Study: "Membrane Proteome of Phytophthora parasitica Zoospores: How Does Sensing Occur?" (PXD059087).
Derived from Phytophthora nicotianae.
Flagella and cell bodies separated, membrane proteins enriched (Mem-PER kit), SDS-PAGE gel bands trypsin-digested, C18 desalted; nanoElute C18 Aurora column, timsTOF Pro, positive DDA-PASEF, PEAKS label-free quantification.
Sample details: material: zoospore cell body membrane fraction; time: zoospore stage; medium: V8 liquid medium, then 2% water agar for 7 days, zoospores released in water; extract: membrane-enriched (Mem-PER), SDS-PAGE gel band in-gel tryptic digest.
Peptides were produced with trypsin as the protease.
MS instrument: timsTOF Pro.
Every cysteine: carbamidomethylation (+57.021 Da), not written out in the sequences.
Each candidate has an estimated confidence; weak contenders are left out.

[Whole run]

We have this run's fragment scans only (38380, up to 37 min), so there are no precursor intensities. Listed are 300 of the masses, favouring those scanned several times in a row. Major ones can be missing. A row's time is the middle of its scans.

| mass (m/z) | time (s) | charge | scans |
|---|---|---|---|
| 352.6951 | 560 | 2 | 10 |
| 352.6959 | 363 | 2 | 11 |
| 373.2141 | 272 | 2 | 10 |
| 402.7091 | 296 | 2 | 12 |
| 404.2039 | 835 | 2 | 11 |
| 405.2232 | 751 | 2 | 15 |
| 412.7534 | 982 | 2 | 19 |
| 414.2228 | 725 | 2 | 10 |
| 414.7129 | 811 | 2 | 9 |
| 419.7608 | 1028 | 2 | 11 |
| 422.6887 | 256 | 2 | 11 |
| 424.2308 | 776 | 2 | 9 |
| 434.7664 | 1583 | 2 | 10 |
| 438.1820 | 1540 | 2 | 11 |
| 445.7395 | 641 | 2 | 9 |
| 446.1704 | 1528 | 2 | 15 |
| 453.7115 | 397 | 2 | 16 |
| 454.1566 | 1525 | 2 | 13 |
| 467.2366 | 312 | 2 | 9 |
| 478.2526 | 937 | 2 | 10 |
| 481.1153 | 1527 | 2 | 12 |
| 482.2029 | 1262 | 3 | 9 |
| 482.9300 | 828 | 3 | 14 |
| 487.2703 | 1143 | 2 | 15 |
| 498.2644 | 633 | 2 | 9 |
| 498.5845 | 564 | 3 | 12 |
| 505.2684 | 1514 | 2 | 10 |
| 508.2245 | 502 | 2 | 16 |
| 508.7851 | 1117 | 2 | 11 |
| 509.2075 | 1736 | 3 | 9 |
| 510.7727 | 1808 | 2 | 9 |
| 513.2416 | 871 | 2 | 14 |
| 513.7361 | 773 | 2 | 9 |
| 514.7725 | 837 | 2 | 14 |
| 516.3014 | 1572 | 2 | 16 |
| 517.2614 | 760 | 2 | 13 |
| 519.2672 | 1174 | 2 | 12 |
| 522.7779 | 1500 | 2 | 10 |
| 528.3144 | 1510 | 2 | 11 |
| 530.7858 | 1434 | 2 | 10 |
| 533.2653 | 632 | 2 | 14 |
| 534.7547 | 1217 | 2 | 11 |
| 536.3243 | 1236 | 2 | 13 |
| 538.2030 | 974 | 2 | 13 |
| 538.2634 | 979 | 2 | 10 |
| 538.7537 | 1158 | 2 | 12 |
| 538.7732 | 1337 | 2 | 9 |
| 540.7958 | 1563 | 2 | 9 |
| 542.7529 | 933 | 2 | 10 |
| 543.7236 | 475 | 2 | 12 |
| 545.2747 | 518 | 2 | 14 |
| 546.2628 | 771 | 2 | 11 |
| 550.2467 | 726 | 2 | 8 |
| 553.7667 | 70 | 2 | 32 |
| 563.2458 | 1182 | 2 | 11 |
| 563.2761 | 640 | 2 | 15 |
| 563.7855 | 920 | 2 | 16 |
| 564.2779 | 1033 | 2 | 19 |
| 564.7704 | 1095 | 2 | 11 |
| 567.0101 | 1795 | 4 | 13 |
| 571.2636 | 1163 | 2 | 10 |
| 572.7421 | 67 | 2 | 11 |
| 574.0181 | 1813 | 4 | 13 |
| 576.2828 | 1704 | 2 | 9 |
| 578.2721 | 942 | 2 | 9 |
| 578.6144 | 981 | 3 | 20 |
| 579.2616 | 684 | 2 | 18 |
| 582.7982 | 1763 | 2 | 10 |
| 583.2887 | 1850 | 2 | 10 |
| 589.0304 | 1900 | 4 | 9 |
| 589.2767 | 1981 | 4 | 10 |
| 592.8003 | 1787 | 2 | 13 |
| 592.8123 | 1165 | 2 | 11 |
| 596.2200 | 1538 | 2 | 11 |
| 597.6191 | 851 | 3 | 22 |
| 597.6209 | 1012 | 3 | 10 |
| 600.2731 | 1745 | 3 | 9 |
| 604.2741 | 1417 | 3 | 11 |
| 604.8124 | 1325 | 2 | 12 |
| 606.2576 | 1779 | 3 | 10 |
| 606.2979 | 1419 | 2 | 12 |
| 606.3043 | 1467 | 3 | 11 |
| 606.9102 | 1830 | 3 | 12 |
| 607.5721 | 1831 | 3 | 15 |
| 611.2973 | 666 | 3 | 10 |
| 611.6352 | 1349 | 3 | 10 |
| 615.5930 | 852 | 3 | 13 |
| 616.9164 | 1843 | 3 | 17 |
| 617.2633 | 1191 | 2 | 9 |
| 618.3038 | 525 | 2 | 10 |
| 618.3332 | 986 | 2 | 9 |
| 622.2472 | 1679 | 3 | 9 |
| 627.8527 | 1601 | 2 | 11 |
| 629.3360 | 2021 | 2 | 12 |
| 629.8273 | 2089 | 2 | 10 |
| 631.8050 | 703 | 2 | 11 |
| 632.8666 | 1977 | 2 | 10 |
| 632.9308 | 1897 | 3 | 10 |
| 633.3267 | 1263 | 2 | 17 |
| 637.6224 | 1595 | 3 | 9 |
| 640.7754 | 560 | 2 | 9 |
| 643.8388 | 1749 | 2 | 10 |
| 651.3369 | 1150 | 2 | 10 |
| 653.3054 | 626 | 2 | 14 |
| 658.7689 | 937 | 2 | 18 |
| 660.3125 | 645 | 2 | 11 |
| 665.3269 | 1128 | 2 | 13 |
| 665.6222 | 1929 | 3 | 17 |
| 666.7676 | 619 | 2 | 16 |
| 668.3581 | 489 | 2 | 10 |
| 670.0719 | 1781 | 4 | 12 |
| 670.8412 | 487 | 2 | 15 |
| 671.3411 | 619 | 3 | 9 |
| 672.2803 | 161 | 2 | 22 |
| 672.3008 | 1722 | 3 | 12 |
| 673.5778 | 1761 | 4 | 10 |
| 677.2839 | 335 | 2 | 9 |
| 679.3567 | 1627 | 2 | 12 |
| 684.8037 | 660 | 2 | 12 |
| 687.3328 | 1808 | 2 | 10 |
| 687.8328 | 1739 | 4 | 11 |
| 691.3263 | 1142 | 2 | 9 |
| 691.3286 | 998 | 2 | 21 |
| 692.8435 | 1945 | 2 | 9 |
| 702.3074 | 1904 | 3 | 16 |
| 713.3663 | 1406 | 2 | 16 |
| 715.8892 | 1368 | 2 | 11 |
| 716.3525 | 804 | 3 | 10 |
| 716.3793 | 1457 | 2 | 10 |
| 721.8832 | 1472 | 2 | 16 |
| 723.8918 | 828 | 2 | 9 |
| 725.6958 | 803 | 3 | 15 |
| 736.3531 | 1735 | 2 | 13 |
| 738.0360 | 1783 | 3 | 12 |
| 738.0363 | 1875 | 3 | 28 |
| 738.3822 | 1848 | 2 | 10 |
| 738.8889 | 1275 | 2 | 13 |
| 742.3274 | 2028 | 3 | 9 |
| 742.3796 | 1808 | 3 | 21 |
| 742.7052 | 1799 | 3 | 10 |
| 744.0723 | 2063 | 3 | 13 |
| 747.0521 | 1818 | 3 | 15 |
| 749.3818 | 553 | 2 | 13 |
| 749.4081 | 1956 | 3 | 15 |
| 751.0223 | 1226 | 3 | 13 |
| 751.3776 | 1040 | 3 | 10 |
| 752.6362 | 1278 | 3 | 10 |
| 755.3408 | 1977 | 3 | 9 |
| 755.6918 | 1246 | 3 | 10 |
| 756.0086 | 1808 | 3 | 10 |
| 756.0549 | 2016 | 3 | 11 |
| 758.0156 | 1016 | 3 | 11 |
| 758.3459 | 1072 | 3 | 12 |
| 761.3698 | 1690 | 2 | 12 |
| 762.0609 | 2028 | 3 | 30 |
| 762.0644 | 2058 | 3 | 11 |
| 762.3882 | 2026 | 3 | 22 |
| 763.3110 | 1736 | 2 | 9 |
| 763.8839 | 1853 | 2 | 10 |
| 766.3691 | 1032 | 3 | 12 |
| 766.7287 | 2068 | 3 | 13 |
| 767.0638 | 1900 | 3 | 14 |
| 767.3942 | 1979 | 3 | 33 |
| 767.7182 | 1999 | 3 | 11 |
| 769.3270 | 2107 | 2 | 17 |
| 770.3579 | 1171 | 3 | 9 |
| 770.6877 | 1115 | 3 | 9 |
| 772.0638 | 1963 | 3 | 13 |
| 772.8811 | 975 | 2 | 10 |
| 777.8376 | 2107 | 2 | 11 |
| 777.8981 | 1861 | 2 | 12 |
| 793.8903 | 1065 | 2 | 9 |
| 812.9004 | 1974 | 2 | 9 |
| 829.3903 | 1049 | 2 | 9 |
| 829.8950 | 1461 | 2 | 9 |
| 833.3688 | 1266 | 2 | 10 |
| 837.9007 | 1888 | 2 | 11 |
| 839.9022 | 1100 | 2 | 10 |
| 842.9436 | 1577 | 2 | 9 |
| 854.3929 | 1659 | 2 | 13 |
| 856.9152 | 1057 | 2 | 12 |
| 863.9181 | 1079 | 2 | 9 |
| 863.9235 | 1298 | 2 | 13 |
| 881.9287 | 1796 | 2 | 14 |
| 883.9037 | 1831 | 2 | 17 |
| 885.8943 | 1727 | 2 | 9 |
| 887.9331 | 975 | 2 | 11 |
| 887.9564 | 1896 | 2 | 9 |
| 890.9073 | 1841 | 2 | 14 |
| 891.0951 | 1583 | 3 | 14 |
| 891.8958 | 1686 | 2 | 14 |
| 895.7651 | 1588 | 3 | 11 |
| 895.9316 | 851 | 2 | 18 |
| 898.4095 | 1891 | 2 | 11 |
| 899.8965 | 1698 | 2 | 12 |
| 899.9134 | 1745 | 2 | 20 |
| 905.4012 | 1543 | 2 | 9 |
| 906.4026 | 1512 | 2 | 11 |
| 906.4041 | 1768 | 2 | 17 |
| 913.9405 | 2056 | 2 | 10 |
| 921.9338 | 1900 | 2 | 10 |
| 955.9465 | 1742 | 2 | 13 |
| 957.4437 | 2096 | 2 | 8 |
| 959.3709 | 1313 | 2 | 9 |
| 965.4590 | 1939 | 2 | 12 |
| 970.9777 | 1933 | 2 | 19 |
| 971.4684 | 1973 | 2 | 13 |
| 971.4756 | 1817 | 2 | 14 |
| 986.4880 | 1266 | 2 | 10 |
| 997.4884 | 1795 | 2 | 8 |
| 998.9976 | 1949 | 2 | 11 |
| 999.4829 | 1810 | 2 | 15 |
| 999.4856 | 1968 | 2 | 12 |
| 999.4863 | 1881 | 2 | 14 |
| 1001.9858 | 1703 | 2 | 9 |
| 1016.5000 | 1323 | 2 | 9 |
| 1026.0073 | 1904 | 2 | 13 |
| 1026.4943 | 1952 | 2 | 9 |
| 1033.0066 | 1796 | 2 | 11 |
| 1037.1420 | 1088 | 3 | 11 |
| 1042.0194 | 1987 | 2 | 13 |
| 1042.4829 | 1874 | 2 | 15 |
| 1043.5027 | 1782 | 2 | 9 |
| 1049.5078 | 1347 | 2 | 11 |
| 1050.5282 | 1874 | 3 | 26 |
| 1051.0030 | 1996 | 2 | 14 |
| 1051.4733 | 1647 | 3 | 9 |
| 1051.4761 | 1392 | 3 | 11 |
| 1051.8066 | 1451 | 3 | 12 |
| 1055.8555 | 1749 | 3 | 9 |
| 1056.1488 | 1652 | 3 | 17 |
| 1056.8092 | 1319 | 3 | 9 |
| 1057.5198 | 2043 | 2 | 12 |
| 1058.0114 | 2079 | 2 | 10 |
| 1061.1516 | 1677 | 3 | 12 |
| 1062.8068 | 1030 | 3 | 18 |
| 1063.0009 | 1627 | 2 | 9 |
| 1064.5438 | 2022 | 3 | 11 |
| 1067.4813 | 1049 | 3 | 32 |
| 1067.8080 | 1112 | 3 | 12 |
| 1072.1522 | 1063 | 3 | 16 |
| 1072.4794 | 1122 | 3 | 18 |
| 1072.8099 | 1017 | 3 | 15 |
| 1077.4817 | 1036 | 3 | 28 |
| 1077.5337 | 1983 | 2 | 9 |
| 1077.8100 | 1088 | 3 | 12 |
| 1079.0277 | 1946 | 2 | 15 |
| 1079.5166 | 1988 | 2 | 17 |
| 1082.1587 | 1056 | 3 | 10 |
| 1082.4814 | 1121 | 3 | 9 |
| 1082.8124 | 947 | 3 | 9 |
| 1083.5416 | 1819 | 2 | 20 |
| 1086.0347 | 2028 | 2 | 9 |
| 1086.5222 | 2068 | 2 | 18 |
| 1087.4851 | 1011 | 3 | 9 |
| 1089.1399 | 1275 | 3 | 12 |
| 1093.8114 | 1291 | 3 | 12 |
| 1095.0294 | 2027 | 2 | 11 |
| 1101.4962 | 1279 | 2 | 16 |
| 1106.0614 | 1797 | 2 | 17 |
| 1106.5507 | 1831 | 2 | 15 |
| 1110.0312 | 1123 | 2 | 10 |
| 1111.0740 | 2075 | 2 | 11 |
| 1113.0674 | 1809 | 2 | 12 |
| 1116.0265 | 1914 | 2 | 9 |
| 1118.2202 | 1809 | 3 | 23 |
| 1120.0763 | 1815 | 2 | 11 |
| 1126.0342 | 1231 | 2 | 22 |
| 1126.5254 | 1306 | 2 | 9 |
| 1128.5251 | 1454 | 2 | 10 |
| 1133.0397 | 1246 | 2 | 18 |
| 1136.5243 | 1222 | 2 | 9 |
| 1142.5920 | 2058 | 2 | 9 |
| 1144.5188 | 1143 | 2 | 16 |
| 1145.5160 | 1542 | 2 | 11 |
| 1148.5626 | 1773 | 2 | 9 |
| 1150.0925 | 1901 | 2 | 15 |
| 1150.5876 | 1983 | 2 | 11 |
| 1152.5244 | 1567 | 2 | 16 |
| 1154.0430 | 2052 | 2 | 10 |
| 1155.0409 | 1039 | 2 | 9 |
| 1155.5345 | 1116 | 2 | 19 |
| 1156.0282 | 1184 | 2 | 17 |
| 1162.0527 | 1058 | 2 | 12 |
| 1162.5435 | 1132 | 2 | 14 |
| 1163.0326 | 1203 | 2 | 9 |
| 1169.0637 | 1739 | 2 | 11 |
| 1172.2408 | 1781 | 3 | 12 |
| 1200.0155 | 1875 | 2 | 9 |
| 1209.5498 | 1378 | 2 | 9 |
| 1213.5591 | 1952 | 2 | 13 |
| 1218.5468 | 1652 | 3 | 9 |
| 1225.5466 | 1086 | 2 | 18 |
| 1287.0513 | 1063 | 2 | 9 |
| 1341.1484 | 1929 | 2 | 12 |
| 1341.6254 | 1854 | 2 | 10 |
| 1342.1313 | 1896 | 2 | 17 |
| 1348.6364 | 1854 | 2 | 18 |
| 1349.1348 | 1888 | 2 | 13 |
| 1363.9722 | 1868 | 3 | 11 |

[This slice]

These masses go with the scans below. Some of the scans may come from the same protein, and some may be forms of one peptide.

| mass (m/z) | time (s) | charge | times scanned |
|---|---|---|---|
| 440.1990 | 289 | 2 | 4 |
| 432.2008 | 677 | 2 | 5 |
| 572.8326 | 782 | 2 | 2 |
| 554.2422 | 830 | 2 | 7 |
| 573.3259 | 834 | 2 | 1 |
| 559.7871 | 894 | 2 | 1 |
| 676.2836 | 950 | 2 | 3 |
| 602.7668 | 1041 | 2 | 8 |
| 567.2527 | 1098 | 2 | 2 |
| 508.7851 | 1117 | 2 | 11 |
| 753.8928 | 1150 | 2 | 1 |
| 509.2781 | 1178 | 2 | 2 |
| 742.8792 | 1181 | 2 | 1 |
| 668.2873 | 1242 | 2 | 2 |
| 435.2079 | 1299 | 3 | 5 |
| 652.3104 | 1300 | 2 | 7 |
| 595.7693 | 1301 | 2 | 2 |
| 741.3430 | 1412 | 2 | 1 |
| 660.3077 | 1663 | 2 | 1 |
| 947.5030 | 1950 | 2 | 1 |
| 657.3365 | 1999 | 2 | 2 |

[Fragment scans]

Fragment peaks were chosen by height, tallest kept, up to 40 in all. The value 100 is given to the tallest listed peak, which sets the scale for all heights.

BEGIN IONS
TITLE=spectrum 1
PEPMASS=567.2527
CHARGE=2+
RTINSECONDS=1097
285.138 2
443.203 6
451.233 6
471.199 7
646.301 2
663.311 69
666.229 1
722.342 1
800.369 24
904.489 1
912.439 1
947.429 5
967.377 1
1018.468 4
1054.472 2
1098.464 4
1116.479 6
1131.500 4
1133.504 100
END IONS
Call: DAFHPDFER
P(correct): 99%
Peak assignments: [(443.203, "a4"), (451.233, "y3"), (471.199, "b4"), (663.311, "y5"), (800.369, "y6"), (947.429, "y7"), (1018.468, "y8"), (1133.504, "p")]

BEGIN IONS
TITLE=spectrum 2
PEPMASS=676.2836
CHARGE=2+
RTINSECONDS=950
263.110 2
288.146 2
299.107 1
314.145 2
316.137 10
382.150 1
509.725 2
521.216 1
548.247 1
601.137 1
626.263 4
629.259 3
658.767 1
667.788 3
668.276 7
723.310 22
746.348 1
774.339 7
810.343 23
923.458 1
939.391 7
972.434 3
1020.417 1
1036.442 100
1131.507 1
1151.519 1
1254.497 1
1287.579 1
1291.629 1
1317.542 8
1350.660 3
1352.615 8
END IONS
Call: WEPESPPEHPM[Oxidation]
P(correct): 80%
Lower-ranked matches: WEPESPPEHP[Oxidation]M (confidence 15%)
The doubt is over which residue is modified.
Peak assignments (top candidate): [(263.110, "y2"), (509.725, "y9-H2O 2+"), (626.263, "y5"), (629.259, "b5"), (723.310, "y6"), (746.348, "y7-CH4SO"), (810.343, "y7"), (939.391, "y8"), (1036.442, "y9")]

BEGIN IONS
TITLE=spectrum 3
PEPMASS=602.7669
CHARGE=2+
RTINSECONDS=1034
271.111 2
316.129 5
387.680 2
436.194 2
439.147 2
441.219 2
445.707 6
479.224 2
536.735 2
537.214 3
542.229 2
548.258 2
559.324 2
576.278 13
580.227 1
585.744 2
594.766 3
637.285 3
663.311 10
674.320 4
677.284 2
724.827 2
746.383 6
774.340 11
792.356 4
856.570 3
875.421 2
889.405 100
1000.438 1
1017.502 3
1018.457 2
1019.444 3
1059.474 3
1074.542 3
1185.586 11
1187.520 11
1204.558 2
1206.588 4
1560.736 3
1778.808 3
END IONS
Call: WEPESPPEHP
P(correct): 99%
Peak assignments: [(316.129, "b2"), (387.680, "y7-H2O 2+"), (436.194, "y8-H2O 2+"), (479.224, "y4"), (542.229, "b4"), (576.278, "y5"), (637.285, "internal PESPPE"), (663.311, "y6"), (774.340, "y7-H2O"), (792.356, "y7"), (889.405, "y8"), (1000.438, "y9-H2O"), (1018.457, "y9")]

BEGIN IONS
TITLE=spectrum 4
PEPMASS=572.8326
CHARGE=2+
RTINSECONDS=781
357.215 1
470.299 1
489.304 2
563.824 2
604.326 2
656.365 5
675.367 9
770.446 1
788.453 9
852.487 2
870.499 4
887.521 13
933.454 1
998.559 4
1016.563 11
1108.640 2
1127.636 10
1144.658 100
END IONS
Call: KEVIADLTQK
P(correct): 99%
Peak assignments: [(357.215, "b3"), (470.299, "b4"), (489.304, "y4"), (563.824, "p-H2O 2+"), (604.326, "y5"), (656.365, "b6"), (675.367, "y6"), (770.446, "y7-H2O"), (788.453, "y7"), (852.487, "b8-H2O"), (870.499, "b8"), (887.521, "y8"), (998.559, "b9"), (1016.563, "y9"), (1144.658, "p")]

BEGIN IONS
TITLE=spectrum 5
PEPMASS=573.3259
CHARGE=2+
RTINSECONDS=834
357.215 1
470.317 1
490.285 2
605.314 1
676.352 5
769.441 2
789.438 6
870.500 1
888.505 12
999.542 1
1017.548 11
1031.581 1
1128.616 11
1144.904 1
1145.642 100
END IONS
Relative to scan 4, the neutral mass is about 0.99 Da heavier. The peaks in common include that scan's b3 and b8. Moved by the same mass: scan 4's b9 to 999.542, y4 to 490.285, y5 to 605.314, y6 to 676.352, y7 to 789.438.
Call: KEVIADLTQ[Deamidated]K
P(correct): 98%
Peak assignments: [(357.215, "b3"), (490.285, "y4"), (605.314, "y5"), (676.352, "y6"), (769.441, "b7"), (789.438, "y7"), (870.500, "b8"), (888.505, "y8"), (999.542, "b9"), (1017.548, "y9"), (1145.642, "p")]

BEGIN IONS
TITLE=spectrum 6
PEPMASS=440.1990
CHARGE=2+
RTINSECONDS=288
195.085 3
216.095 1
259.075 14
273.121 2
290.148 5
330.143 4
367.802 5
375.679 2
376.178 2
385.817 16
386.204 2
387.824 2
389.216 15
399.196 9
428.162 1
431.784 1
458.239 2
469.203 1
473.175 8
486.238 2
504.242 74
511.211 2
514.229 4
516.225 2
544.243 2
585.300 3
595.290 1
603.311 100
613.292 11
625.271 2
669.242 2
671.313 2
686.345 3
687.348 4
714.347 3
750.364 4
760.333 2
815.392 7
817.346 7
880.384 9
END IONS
Call: EM[Oxidation]VDVDR
P(correct): 99%
Peak assignments: [(259.075, "b2-H2O"), (273.121, "y2-NH3"), (290.148, "y2"), (375.679, "y6 2+"), (389.216, "y3"), (473.175, "b4-H2O"), (486.238, "y4-H2O"), (504.242, "y4"), (585.300, "y5-H2O"), (603.311, "y5"), (686.345, "y6-CH4SO")]

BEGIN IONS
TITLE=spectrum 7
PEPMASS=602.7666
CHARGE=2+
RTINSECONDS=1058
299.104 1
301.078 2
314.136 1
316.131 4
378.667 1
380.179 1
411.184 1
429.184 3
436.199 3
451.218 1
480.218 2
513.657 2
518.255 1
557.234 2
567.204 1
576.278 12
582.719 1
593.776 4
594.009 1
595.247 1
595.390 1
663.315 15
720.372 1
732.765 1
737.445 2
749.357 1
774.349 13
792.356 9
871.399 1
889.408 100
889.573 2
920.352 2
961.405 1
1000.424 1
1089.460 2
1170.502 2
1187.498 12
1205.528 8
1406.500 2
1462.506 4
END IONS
Same precursor as scan 3 and at about the same time. The peaks in common include that scan's b2, y5, y6, y7 and y8.
Call: WEPESPPEHP
P(correct): 99%
Peak assignments: [(314.136, "internal PES"), (316.131, "b2"), (436.199, "y8-H2O 2+"), (576.278, "y5"), (663.315, "y6"), (774.349, "y7-H2O"), (792.356, "y7"), (871.399, "y8-H2O"), (889.408, "y8"), (1089.460, "b9")]

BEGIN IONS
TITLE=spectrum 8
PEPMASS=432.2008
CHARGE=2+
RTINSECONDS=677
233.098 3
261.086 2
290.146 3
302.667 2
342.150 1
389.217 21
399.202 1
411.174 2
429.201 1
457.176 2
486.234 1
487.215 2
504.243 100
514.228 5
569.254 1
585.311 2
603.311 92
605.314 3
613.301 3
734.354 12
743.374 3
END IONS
Compared with scan 6, the neutral mass is about 16.00 Da lighter. Shared peaks include scan 6's y2, y3, y4 and y5.
Call: EMVDVDR
P(correct): 99%
Peak assignments: [(233.098, "a2"), (261.086, "b2"), (290.146, "y2"), (342.150, "b3-H2O"), (389.217, "y3"), (429.201, "internal VDVD"), (457.176, "b4-H2O"), (486.234, "y4-H2O"), (487.215, "y4-NH3"), (504.243, "y4"), (603.311, "y5"), (734.354, "y6")]

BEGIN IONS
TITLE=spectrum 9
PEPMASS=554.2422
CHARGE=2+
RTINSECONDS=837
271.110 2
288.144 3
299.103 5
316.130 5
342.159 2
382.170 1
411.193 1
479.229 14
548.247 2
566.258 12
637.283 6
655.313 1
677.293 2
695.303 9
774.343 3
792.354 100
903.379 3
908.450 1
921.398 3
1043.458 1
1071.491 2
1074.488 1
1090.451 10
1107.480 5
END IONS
Against scan 7, this peptide measures about 97.05 Da lighter. Shared peaks include that scan's b2. Shifted by that mass: that scan's y5 to 479.229 (y4 here), y6 to 566.258 (y5 here), y7 to 695.303 (y6 here), y8 to 792.354 (y7 here).
Call: WEPESPPEH
P(correct): 99%
Peak assignments: [(316.130, "b2"), (382.170, "y3"), (479.229, "y4"), (548.247, "y5-H2O"), (566.258, "y5"), (637.283, "internal PESPPE"), (677.293, "y6-H2O"), (695.303, "y6"), (774.343, "y7-H2O"), (792.354, "y7"), (903.379, "y8-H2O"), (921.398, "y8"), (1107.480, "p")]

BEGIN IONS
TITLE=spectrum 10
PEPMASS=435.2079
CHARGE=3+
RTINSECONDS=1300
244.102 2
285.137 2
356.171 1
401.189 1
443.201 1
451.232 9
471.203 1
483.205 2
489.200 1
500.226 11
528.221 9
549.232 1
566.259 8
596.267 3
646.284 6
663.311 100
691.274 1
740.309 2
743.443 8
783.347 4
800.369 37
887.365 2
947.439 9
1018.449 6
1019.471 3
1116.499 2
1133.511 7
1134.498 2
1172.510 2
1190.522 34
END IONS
Against scan 1, the neutral mass is about 170.11 Da heavier. The peaks in common include that scan's y3, y5, y6 and y7.
Call: LGDAFHPDFER
P(correct): 99%
Peak assignments: [(285.137, "internal FH"), (356.171, "internal AFH"), (451.232, "y3"), (471.203, "internal DAFH"), (489.200, "internal PDFE"), (549.232, "y4-NH3"), (566.259, "y4"), (646.284, "y5-NH3"), (663.311, "y5"), (783.347, "y6-NH3"), (800.369, "y6"), (947.439, "y7"), (1133.511, "y9"), (1172.510, "y10-H2O"), (1190.522, "y10")]

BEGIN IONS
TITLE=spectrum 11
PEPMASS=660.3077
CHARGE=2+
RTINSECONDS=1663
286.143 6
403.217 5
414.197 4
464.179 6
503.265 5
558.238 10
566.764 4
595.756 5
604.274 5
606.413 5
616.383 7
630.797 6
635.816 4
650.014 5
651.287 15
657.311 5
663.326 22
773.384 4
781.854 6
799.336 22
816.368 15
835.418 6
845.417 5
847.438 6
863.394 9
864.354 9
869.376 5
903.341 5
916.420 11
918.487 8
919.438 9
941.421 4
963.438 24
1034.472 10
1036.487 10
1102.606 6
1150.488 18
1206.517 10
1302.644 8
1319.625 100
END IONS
Compared with scan 10, the neutral mass is about 16.00 Da heavier. The peaks in common include that scan's y5. Moved by the same mass: scan 10's y6 to 816.368, y7 to 963.438, y10 to 1206.517.
Call: LGDAFH[Oxidation]PDFER
P(correct): 65%
Lower-ranked matches: LGDAFHP[Oxidation]DFER (confidence 10%); anything else (confidence 25%)
The doubt is over which residue is modified.
Peak assignments (top candidate): [(286.143, "b3"), (651.287, "p-H2O 2+"), (657.311, "b6"), (663.326, "y5"), (799.336, "y6-NH3"), (816.368, "y6"), (869.376, "b8"), (963.438, "y7"), (1034.472, "y8"), (1206.517, "y10")]

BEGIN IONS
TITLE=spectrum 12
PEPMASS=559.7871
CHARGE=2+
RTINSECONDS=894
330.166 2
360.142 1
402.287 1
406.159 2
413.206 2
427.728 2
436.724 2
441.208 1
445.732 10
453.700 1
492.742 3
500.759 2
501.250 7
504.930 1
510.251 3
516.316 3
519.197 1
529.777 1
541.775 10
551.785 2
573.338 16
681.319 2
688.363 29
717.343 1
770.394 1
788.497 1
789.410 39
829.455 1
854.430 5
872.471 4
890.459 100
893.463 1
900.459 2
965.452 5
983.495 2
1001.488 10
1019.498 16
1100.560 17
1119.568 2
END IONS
Call: VETTDGDIIR
P(correct): 99%
Peak assignments: [(330.166, "b3"), (413.206, "b4-H2O"), (436.724, "y8-H2O 2+"), (445.732, "y8 2+"), (501.250, "y9-H2O 2+"), (510.251, "y9 2+"), (516.316, "y4"), (573.338, "y5"), (688.363, "y6"), (789.410, "y7"), (890.459, "y8"), (1001.488, "y9-H2O"), (1019.498, "y9")]

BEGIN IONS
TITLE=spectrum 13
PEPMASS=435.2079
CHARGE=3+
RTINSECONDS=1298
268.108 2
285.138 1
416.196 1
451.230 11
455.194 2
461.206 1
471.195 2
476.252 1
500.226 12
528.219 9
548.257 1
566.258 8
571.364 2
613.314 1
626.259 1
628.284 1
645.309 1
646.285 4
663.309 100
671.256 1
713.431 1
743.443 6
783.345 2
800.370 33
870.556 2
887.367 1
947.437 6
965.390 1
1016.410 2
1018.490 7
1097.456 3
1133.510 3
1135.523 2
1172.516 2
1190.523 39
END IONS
Same precursor as scan 10 and at about the same time. The peaks in common include scan 10's y3, y4, y5, y6, y7, y9 and y10.
Call: LGDAFHPDFER
P(correct): 99%
Peak assignments: [(451.230, "y3"), (566.258, "y4"), (646.285, "y5-NH3"), (663.309, "y5"), (783.345, "y6-NH3"), (800.370, "y6"), (947.437, "y7"), (1133.510, "y9"), (1172.516, "y10-H2O"), (1190.523, "y10")]

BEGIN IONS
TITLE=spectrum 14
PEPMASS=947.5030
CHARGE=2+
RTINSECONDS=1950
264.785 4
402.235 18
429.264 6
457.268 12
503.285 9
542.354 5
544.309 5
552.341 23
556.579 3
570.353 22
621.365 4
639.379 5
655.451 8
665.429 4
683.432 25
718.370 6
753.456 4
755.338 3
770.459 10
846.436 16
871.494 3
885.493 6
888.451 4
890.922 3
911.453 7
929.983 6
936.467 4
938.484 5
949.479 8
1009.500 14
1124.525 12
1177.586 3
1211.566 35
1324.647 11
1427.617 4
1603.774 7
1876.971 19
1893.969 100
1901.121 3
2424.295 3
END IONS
Call: LLETILSDYQNTTPSAK
P(correct): 99%
Peak assignments: [(402.235, "y4"), (457.268, "b4"), (503.285, "y5"), (542.354, "a5"), (552.341, "b5-H2O"), (570.353, "b5"), (665.429, "b6-H2O"), (683.432, "b6"), (718.370, "y7"), (770.459, "b7"), (846.436, "y8"), (885.493, "b8"), (938.484, "p-H2O 2+"), (1009.500, "y9"), (1124.525, "y10"), (1211.566, "y11"), (1324.647, "y12")]

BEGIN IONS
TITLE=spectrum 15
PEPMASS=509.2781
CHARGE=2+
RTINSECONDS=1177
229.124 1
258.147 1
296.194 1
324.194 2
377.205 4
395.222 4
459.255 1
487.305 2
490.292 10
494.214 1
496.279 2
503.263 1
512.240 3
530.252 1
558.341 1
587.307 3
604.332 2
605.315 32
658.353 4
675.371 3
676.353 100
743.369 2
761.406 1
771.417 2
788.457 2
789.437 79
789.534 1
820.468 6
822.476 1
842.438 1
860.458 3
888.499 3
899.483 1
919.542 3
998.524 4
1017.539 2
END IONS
Against scan 5, this peptide measures about 128.10 Da lighter. The peaks in common include that scan's y4, y5, y6, y7 and y8.
Call: EVIADLTQ[Deamidated]K
P(correct): 98%
Peak assignments: [(258.147, "y2-H2O"), (324.194, "b3-H2O"), (377.205, "y3"), (395.222, "y7 2+"), (490.292, "y4"), (587.307, "y5-H2O"), (605.315, "y5"), (676.353, "y6"), (789.437, "y7"), (888.499, "y8")]

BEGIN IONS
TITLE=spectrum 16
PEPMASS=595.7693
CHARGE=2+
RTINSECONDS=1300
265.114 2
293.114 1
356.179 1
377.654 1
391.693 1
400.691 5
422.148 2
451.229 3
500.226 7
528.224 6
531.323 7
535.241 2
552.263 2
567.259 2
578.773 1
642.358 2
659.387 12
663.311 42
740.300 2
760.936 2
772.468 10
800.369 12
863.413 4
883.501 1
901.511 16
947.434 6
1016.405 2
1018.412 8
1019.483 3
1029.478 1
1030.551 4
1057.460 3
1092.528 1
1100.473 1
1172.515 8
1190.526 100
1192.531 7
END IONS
Compared with scan 1, the neutral mass is about 57.03 Da heavier. Recurring here: that scan's y3, y5, y6 and y7. Moved by the same mass: scan 1's b4 to 528.224 (b5 here).
Call: GDAFHPDFER
P(correct): 99%
Peak assignments: [(400.691, "y6 2+"), (451.229, "y3"), (500.226, "a5"), (528.224, "b5"), (567.259, "y9 2+"), (663.311, "y5"), (740.300, "b7"), (800.369, "y6"), (947.434, "y7"), (1016.405, "b9"), (1190.526, "p")]

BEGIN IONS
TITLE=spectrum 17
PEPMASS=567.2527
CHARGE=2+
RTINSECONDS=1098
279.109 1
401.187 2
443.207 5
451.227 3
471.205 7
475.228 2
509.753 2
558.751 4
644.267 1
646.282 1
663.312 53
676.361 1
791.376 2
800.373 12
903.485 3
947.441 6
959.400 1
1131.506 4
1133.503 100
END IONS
Same precursor as scan 1 and at about the same time. Recurring here: that scan's b4, y3, y5, y6 and y7.
Call: DAFHPDFER
P(correct): 99%
Peak assignments: [(443.207, "a4"), (451.227, "y3"), (471.205, "b4"), (558.751, "p-NH3 2+"), (646.282, "y5-NH3"), (663.312, "y5"), (800.373, "y6"), (947.441, "y7"), (959.400, "b8"), (1133.503, "p")]

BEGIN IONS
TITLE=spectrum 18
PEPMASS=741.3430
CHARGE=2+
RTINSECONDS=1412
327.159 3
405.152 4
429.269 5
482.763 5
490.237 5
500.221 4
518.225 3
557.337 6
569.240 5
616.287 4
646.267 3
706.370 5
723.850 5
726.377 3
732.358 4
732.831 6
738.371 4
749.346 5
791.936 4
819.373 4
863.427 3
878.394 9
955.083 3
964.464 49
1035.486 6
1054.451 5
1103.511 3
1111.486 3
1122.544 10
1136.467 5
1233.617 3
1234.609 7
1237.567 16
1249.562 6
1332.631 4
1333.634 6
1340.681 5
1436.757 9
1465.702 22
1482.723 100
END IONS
Call: MIDSAPEVEEYAK
P(correct): 90%
Peak assignments: [(490.237, "a5"), (500.221, "b5-H2O"), (518.225, "b5"), (732.831, "p-NH3 2+"), (738.371, "y6"), (964.464, "y8"), (1035.486, "y9"), (1122.544, "y10"), (1237.567, "y11"), (1332.631, "y12-H2O"), (1333.634, "y12-NH3")]

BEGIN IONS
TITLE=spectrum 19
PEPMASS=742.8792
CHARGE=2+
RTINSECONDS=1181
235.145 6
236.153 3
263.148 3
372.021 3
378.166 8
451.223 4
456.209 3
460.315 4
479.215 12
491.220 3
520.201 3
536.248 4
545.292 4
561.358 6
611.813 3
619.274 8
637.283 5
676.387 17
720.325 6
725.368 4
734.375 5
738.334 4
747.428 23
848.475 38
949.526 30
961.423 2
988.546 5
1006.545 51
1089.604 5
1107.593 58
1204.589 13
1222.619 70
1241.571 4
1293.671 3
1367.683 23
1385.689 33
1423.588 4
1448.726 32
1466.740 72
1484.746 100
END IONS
Call: VYDTGTTADTLTVK
P(correct): 99%
Peak assignments: [(235.145, "a2"), (378.166, "b3"), (451.223, "a4"), (460.315, "y4"), (479.215, "b4"), (545.292, "y11-H2O 2+"), (561.358, "y5"), (611.813, "y12 2+"), (619.274, "b6-H2O"), (637.283, "b6"), (676.387, "y6"), (720.325, "b7-H2O"), (738.334, "b7"), (747.428, "y7"), (848.475, "y8"), (949.526, "y9"), (1006.545, "y10"), (1107.593, "y11"), (1222.619, "y12"), (1367.683, "y13-H2O"), (1385.689, "y13"), (1484.746, "p")]

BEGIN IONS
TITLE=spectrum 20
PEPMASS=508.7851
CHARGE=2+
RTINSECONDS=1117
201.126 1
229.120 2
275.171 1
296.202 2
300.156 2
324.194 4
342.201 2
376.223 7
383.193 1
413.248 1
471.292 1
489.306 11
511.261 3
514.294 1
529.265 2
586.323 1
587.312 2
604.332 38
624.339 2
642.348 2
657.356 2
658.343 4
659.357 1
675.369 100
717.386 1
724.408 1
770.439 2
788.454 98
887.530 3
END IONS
Relative to scan 15, this peptide measures about 0.99 Da lighter. Moved by the same mass: scan 15's y3 to 376.223, y4 to 489.306, y5 to 604.332, y6 to 675.369, y7 to 788.454.
Call: EVIADLTQK
P(correct): 99%
Peak assignments: [(201.126, "a2"), (229.120, "b2"), (275.171, "y2"), (300.156, "internal IAD"), (324.194, "b3-H2O"), (342.201, "b3"), (376.223, "y3"), (471.292, "y4-H2O"), (489.306, "y4"), (586.323, "y5-H2O"), (587.312, "y5-NH3"), (604.332, "y5"), (657.356, "y6-H2O"), (658.343, "y6-NH3"), (675.369, "y6"), (770.439, "y7-H2O"), (788.454, "y7"), (887.530, "y8")]

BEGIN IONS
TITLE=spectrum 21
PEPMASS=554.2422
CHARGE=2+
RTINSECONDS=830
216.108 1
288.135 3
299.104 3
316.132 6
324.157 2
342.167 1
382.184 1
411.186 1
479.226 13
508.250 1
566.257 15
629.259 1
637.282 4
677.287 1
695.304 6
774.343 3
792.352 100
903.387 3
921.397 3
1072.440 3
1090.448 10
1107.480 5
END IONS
Same precursor as scan 9 and at about the same time. Recurring here: scan 9's b2, y4, y5, y6, y7 and y8.
Call: WEPESPPEH
P(correct): 99%
Peak assignments: [(288.135, "a2"), (316.132, "b2"), (324.157, "internal PPE"), (411.186, "internal PESP"), (479.226, "y4"), (566.257, "y5"), (629.259, "b5"), (637.282, "internal PESPPE"), (677.287, "y6-H2O"), (695.304, "y6"), (774.343, "y7-H2O"), (792.352, "y7"), (903.387, "y8-H2O"), (921.397, "y8"), (1107.480, "p")]

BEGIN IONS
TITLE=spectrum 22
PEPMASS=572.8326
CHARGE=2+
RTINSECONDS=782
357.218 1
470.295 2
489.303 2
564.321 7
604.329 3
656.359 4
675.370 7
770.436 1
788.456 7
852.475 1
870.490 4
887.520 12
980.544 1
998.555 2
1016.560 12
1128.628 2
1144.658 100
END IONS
Same precursor as scan 4 and at about the same time. The peaks in common include that scan's b8, b9, y4, y5, y6, y7, y8 and y9.
Call: KEVIADLTQK
P(correct): 99%
Peak assignments: [(357.218, "b3"), (470.295, "b4"), (489.303, "y4"), (564.321, "p-NH3 2+"), (604.329, "y5"), (656.359, "b6"), (675.370, "y6"), (770.436, "y7-H2O"), (788.456, "y7"), (852.475, "b8-H2O"), (870.490, "b8"), (887.520, "y8"), (980.544, "b9-H2O"), (998.555, "b9"), (1016.560, "y9"), (1144.658, "p")]

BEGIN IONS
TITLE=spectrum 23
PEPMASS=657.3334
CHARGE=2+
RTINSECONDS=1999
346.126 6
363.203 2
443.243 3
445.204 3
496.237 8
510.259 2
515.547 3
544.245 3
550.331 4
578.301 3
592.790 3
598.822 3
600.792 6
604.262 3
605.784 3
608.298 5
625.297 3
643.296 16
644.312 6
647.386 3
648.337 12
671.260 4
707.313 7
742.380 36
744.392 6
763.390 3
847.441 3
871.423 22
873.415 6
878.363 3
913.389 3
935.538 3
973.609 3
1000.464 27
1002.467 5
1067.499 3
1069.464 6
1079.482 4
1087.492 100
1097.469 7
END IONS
Call: LLSEEVFDFSK
P(correct): 99%
Peak assignments: [(346.126, "internal SEE"), (363.203, "y3-H2O"), (443.243, "b4"), (496.237, "y4"), (544.245, "y9 2+"), (600.792, "y10 2+"), (625.297, "y5-H2O"), (643.296, "y5"), (648.337, "p-H2O 2+"), (742.380, "y6"), (871.423, "y7"), (1000.464, "y8"), (1069.464, "y9-H2O"), (1087.492, "y9")]

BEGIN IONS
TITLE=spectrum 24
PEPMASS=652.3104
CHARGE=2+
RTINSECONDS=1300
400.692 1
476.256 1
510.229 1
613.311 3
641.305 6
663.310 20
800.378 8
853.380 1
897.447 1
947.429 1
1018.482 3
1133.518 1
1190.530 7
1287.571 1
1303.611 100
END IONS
The same neutral mass as scan 10, in a different charge state and at about the same time. Shared peaks include scan 10's y5, y6, y7, y9 and y10.
Call: LGDAFHPDFER
P(correct): 99%
Peak assignments: [(400.692, "y6 2+"), (613.311, "a6"), (641.305, "b6"), (663.310, "y5"), (800.378, "y6"), (853.380, "b8"), (947.429, "y7"), (1018.482, "y8"), (1133.518, "y9"), (1190.530, "y10"), (1303.611, "p")]

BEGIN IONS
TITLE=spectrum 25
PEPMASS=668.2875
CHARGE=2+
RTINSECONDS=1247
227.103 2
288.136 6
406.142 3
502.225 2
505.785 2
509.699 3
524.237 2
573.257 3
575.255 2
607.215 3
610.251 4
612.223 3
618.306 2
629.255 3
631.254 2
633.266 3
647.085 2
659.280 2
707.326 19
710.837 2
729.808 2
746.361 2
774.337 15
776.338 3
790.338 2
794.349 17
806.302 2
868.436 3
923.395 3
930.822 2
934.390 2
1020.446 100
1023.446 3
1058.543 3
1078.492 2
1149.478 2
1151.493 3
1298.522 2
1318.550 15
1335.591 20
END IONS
Against scan 3, this peptide measures about 131.04 Da heavier. Shifted by that mass: scan 3's y5 to 707.326 (y6 here), y6 to 794.349 (y7 here), y7 to 923.395 (y8 here), y8 to 1020.446 (y9 here), y9 to 1149.478 (y10 here).
Call: WEPESPPEHPM
P(correct): 99%
Peak assignments: [(227.103, "internal EP"), (288.136, "a2"), (575.255, "y10 2+"), (629.255, "b5"), (659.280, "p-H2O 2+"), (707.326, "y6"), (776.338, "y7-H2O"), (794.349, "y7"), (923.395, "y8"), (934.390, "b8-H2O"), (1020.446, "y9"), (1149.478, "y10")]

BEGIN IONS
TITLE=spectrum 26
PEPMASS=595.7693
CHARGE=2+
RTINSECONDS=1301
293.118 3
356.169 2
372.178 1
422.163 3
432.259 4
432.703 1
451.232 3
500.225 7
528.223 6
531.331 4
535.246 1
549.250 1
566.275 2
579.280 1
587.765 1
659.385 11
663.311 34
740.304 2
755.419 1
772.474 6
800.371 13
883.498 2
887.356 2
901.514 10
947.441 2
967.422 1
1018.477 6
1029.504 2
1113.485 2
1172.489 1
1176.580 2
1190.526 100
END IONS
Same precursor as scan 16 and at about the same time. Shared peaks include that scan's b5, b7, y3, y5, y6 and y7.
Call: GDAFHPDFER
P(correct): 99%
Peak assignments: [(451.232, "y3"), (500.225, "a5"), (528.223, "b5"), (663.311, "y5"), (740.304, "b7"), (800.371, "y6"), (947.441, "y7"), (1018.477, "y8"), (1190.526, "p")]

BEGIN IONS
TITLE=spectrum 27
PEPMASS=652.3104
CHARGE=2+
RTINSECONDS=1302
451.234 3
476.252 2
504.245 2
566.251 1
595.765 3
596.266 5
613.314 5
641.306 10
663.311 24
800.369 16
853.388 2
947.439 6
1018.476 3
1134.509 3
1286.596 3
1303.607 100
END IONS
The same precursor as scan 24 and at about the same time. Shared peaks include that scan's b6, b8, y5, y6, y7 and y8.
Call: LGDAFHPDFER
P(correct): 99%
Peak assignments: [(451.234, "y3"), (476.252, "a5"), (504.245, "b5"), (595.765, "y10 2+"), (596.266, "y10 2+ iso1"), (613.314, "a6"), (641.306, "b6"), (663.311, "y5"), (800.369, "y6"), (853.388, "b8"), (947.439, "y7"), (1018.476, "y8"), (1303.607, "p")]

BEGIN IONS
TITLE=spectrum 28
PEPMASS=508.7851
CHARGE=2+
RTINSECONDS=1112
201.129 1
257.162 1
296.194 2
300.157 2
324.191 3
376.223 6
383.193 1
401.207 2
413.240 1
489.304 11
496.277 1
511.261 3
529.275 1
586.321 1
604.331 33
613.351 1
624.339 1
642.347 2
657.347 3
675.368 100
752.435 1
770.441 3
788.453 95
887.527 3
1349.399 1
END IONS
Same precursor as scan 20 and at about the same time. Recurring here: that scan's y3, y4, y5, y6, y7 and y8.
Call: EVIADLTQK
P(correct): 99%
Peak assignments: [(257.162, "y2-H2O"), (300.157, "internal IAD"), (324.191, "b3-H2O"), (376.223, "y3"), (401.207, "internal ADLT"), (413.240, "b4"), (489.304, "y4"), (586.321, "y5-H2O"), (604.331, "y5"), (675.368, "y6"), (770.441, "y7-H2O"), (788.453, "y7"), (887.527, "y8")]

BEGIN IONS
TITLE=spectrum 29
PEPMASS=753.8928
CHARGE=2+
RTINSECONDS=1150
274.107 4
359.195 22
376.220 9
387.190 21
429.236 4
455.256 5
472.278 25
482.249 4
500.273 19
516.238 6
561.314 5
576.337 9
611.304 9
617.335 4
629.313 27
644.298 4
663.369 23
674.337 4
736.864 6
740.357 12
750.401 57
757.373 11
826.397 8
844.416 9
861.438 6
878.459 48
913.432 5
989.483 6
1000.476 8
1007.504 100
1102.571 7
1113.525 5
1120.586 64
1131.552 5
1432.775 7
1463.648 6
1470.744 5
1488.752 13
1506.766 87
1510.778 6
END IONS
Call: ASDILEQSSSIQTK
P(correct): 99%
Peak assignments: [(274.107, "b3"), (359.195, "y3-NH3"), (376.220, "y3"), (387.190, "b4"), (429.236, "internal SDIL"), (472.278, "y4-NH3"), (500.273, "b5"), (576.337, "y5"), (611.304, "b6-H2O"), (617.335, "y11 2+"), (629.313, "b6"), (663.369, "y6"), (750.401, "y7"), (757.373, "b7"), (826.397, "b8-H2O"), (861.438, "y8-NH3"), (878.459, "y8"), (913.432, "b9-H2O"), (989.483, "y9-H2O"), (1007.504, "y9"), (1102.571, "y10-H2O"), (1120.586, "y10"), (1131.552, "b11"), (1506.766, "p")]

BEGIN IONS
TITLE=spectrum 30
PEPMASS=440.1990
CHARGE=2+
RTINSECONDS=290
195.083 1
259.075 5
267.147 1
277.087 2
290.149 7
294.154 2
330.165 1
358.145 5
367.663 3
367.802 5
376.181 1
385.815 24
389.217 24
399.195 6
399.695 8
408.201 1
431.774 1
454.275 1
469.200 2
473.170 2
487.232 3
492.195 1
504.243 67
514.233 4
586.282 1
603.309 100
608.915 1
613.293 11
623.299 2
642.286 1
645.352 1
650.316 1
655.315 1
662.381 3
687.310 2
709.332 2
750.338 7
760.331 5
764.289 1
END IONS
The same precursor as scan 6 and at about the same time. Recurring here: that scan's y2, y3, y4 and y5.
Call: EM[Oxidation]VDVDR
P(correct): 99%
Peak assignments: [(259.075, "b2-H2O"), (277.087, "b2"), (290.149, "y2"), (358.145, "b3-H2O"), (389.217, "y3"), (408.201, "p-CH4SO 2+"), (473.170, "b4-H2O"), (504.243, "y4"), (586.282, "y5-NH3"), (603.309, "y5"), (750.338, "y6")]

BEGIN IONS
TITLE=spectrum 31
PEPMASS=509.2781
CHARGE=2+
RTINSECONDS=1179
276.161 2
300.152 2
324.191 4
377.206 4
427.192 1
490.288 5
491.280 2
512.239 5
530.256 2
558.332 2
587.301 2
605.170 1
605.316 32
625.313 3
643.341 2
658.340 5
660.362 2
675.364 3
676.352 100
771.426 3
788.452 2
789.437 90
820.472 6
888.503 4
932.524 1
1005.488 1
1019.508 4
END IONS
The same precursor as scan 15 and at about the same time. Recurring here: scan 15's y3, y4, y5, y6, y7 and y8.
Call: EVIADLTQ[Deamidated]K
P(correct): 99%
Peak assignments: [(324.191, "b3-H2O"), (377.206, "y3"), (490.288, "y4"), (587.301, "y5-H2O"), (605.316, "y5"), (658.340, "y6-H2O"), (676.352, "y6"), (771.426, "y7-H2O"), (789.437, "y7"), (888.503, "y8")]

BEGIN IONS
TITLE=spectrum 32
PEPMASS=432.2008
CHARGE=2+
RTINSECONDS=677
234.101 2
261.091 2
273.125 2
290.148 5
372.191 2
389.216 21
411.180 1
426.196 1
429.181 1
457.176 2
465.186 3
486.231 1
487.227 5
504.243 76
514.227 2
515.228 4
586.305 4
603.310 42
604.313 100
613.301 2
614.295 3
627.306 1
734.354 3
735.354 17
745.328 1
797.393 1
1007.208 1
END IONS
Same precursor as scan 8 and at about the same time. Shared peaks include that scan's b2, y2, y3, y4, y5 and y6.
Call: EMVDVDR
P(correct): 99%
Peak assignments: [(261.091, "b2"), (290.148, "y2"), (372.191, "y3-NH3"), (389.216, "y3"), (457.176, "b4-H2O"), (486.231, "y4-H2O"), (504.243, "y4"), (603.310, "y5"), (734.354, "y6")]

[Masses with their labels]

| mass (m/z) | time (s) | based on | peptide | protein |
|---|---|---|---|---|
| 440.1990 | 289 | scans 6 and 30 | EM[Oxidation]VDVDR | EF-hand domain-containing protein (A0A0W8DWC5) |
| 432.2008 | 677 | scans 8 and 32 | EMVDVDR | EF-hand domain-containing protein (A0A0W8DWC5) |
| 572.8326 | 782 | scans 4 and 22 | KEVIADLTQK | EF-hand domain-containing protein (A0A0W8DWC5) |
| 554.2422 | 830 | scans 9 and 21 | WEPESPPEH | a variant or close relative of EF-hand domain-containing protein (A0A0W8DWC5) |
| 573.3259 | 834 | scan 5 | KEVIADLTQ[Deamidated]K | EF-hand domain-containing protein (A0A0W8DWC5) |
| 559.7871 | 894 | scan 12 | VETTDGDIIR | a variant or close relative of EF-hand domain-containing protein (A0A0W8DWC5) |
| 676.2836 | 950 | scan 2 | WEPESPPEHPM[Oxidation] (site uncertain) | a variant or close relative of EF-hand domain-containing protein (A0A0W8DWC5) |
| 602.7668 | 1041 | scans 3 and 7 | WEPESPPEHP | a variant or close relative of EF-hand domain-containing protein (A0A0W8DWC5) |
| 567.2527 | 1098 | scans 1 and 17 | DAFHPDFER | EF-hand domain-containing protein (A0A0W8DWC5) |
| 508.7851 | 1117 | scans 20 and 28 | EVIADLTQK | EF-hand domain-containing protein (A0A0W8DWC5) |
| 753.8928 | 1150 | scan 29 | ASDILEQSSSIQTK | CRM1 C terminal Exportin 1 protein (W2K2D1) |
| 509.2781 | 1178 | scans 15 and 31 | EVIADLTQ[Deamidated]K | EF-hand domain-containing protein (A0A0W8DWC5) |
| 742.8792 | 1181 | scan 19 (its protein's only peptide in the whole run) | VYDTGTTADTLTVK | Peptidase S74 domain-containing protein (W2H8R4) (rests on one peptide) |
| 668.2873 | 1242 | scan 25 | WEPESPPEHPM | a variant or close relative of EF-hand domain-containing protein (A0A0W8DWC5) |
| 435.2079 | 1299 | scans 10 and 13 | LGDAFHPDFER | EF-hand domain-containing protein (A0A0W8DWC5) |
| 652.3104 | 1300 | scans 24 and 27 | LGDAFHPDFER | EF-hand domain-containing protein (A0A0W8DWC5) |
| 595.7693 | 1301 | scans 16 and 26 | GDAFHPDFER | EF-hand domain-containing protein (A0A0W8DWC5) |
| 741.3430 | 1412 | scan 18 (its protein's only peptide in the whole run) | MIDSAPEVEEYAK | glycerol kinase (A0A0W8D2E6) (rests on one peptide) |
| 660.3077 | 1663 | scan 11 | LGDAFH[Oxidation]PDFER (uncertain) | EF-hand domain-containing protein (A0A0W8DWC5), if the peptide is right |
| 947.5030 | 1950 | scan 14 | LLETILSDYQNTTPSAK | CRM1 C terminal Exportin 1 protein (W2K2D1) |
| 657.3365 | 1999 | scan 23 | LLSEEVFDFSK | CRM1 C terminal Exportin 1 protein (W2K2D1) |

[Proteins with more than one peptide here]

- Scans 1, 2, 3, 4, 5, 6, 7, 8, 9, 10, 12, 13, 15, 16, 17, 20, 21, 22, 24, 25, 26, 27, 28, 30, 31 and 32: 10 peptides of EF-hand domain-containing protein (AM587_10015771, A0A0W8DWC5) or of its close relatives. Scan 11 may belong here too.
- Scans 14, 23 and 29: 3 peptides of CRM1 C terminal Exportin 1 protein (AM587_10014338, W2K2D1). These scans cover residues 55-68, 165-175 and 776-792 of its 1076 residues.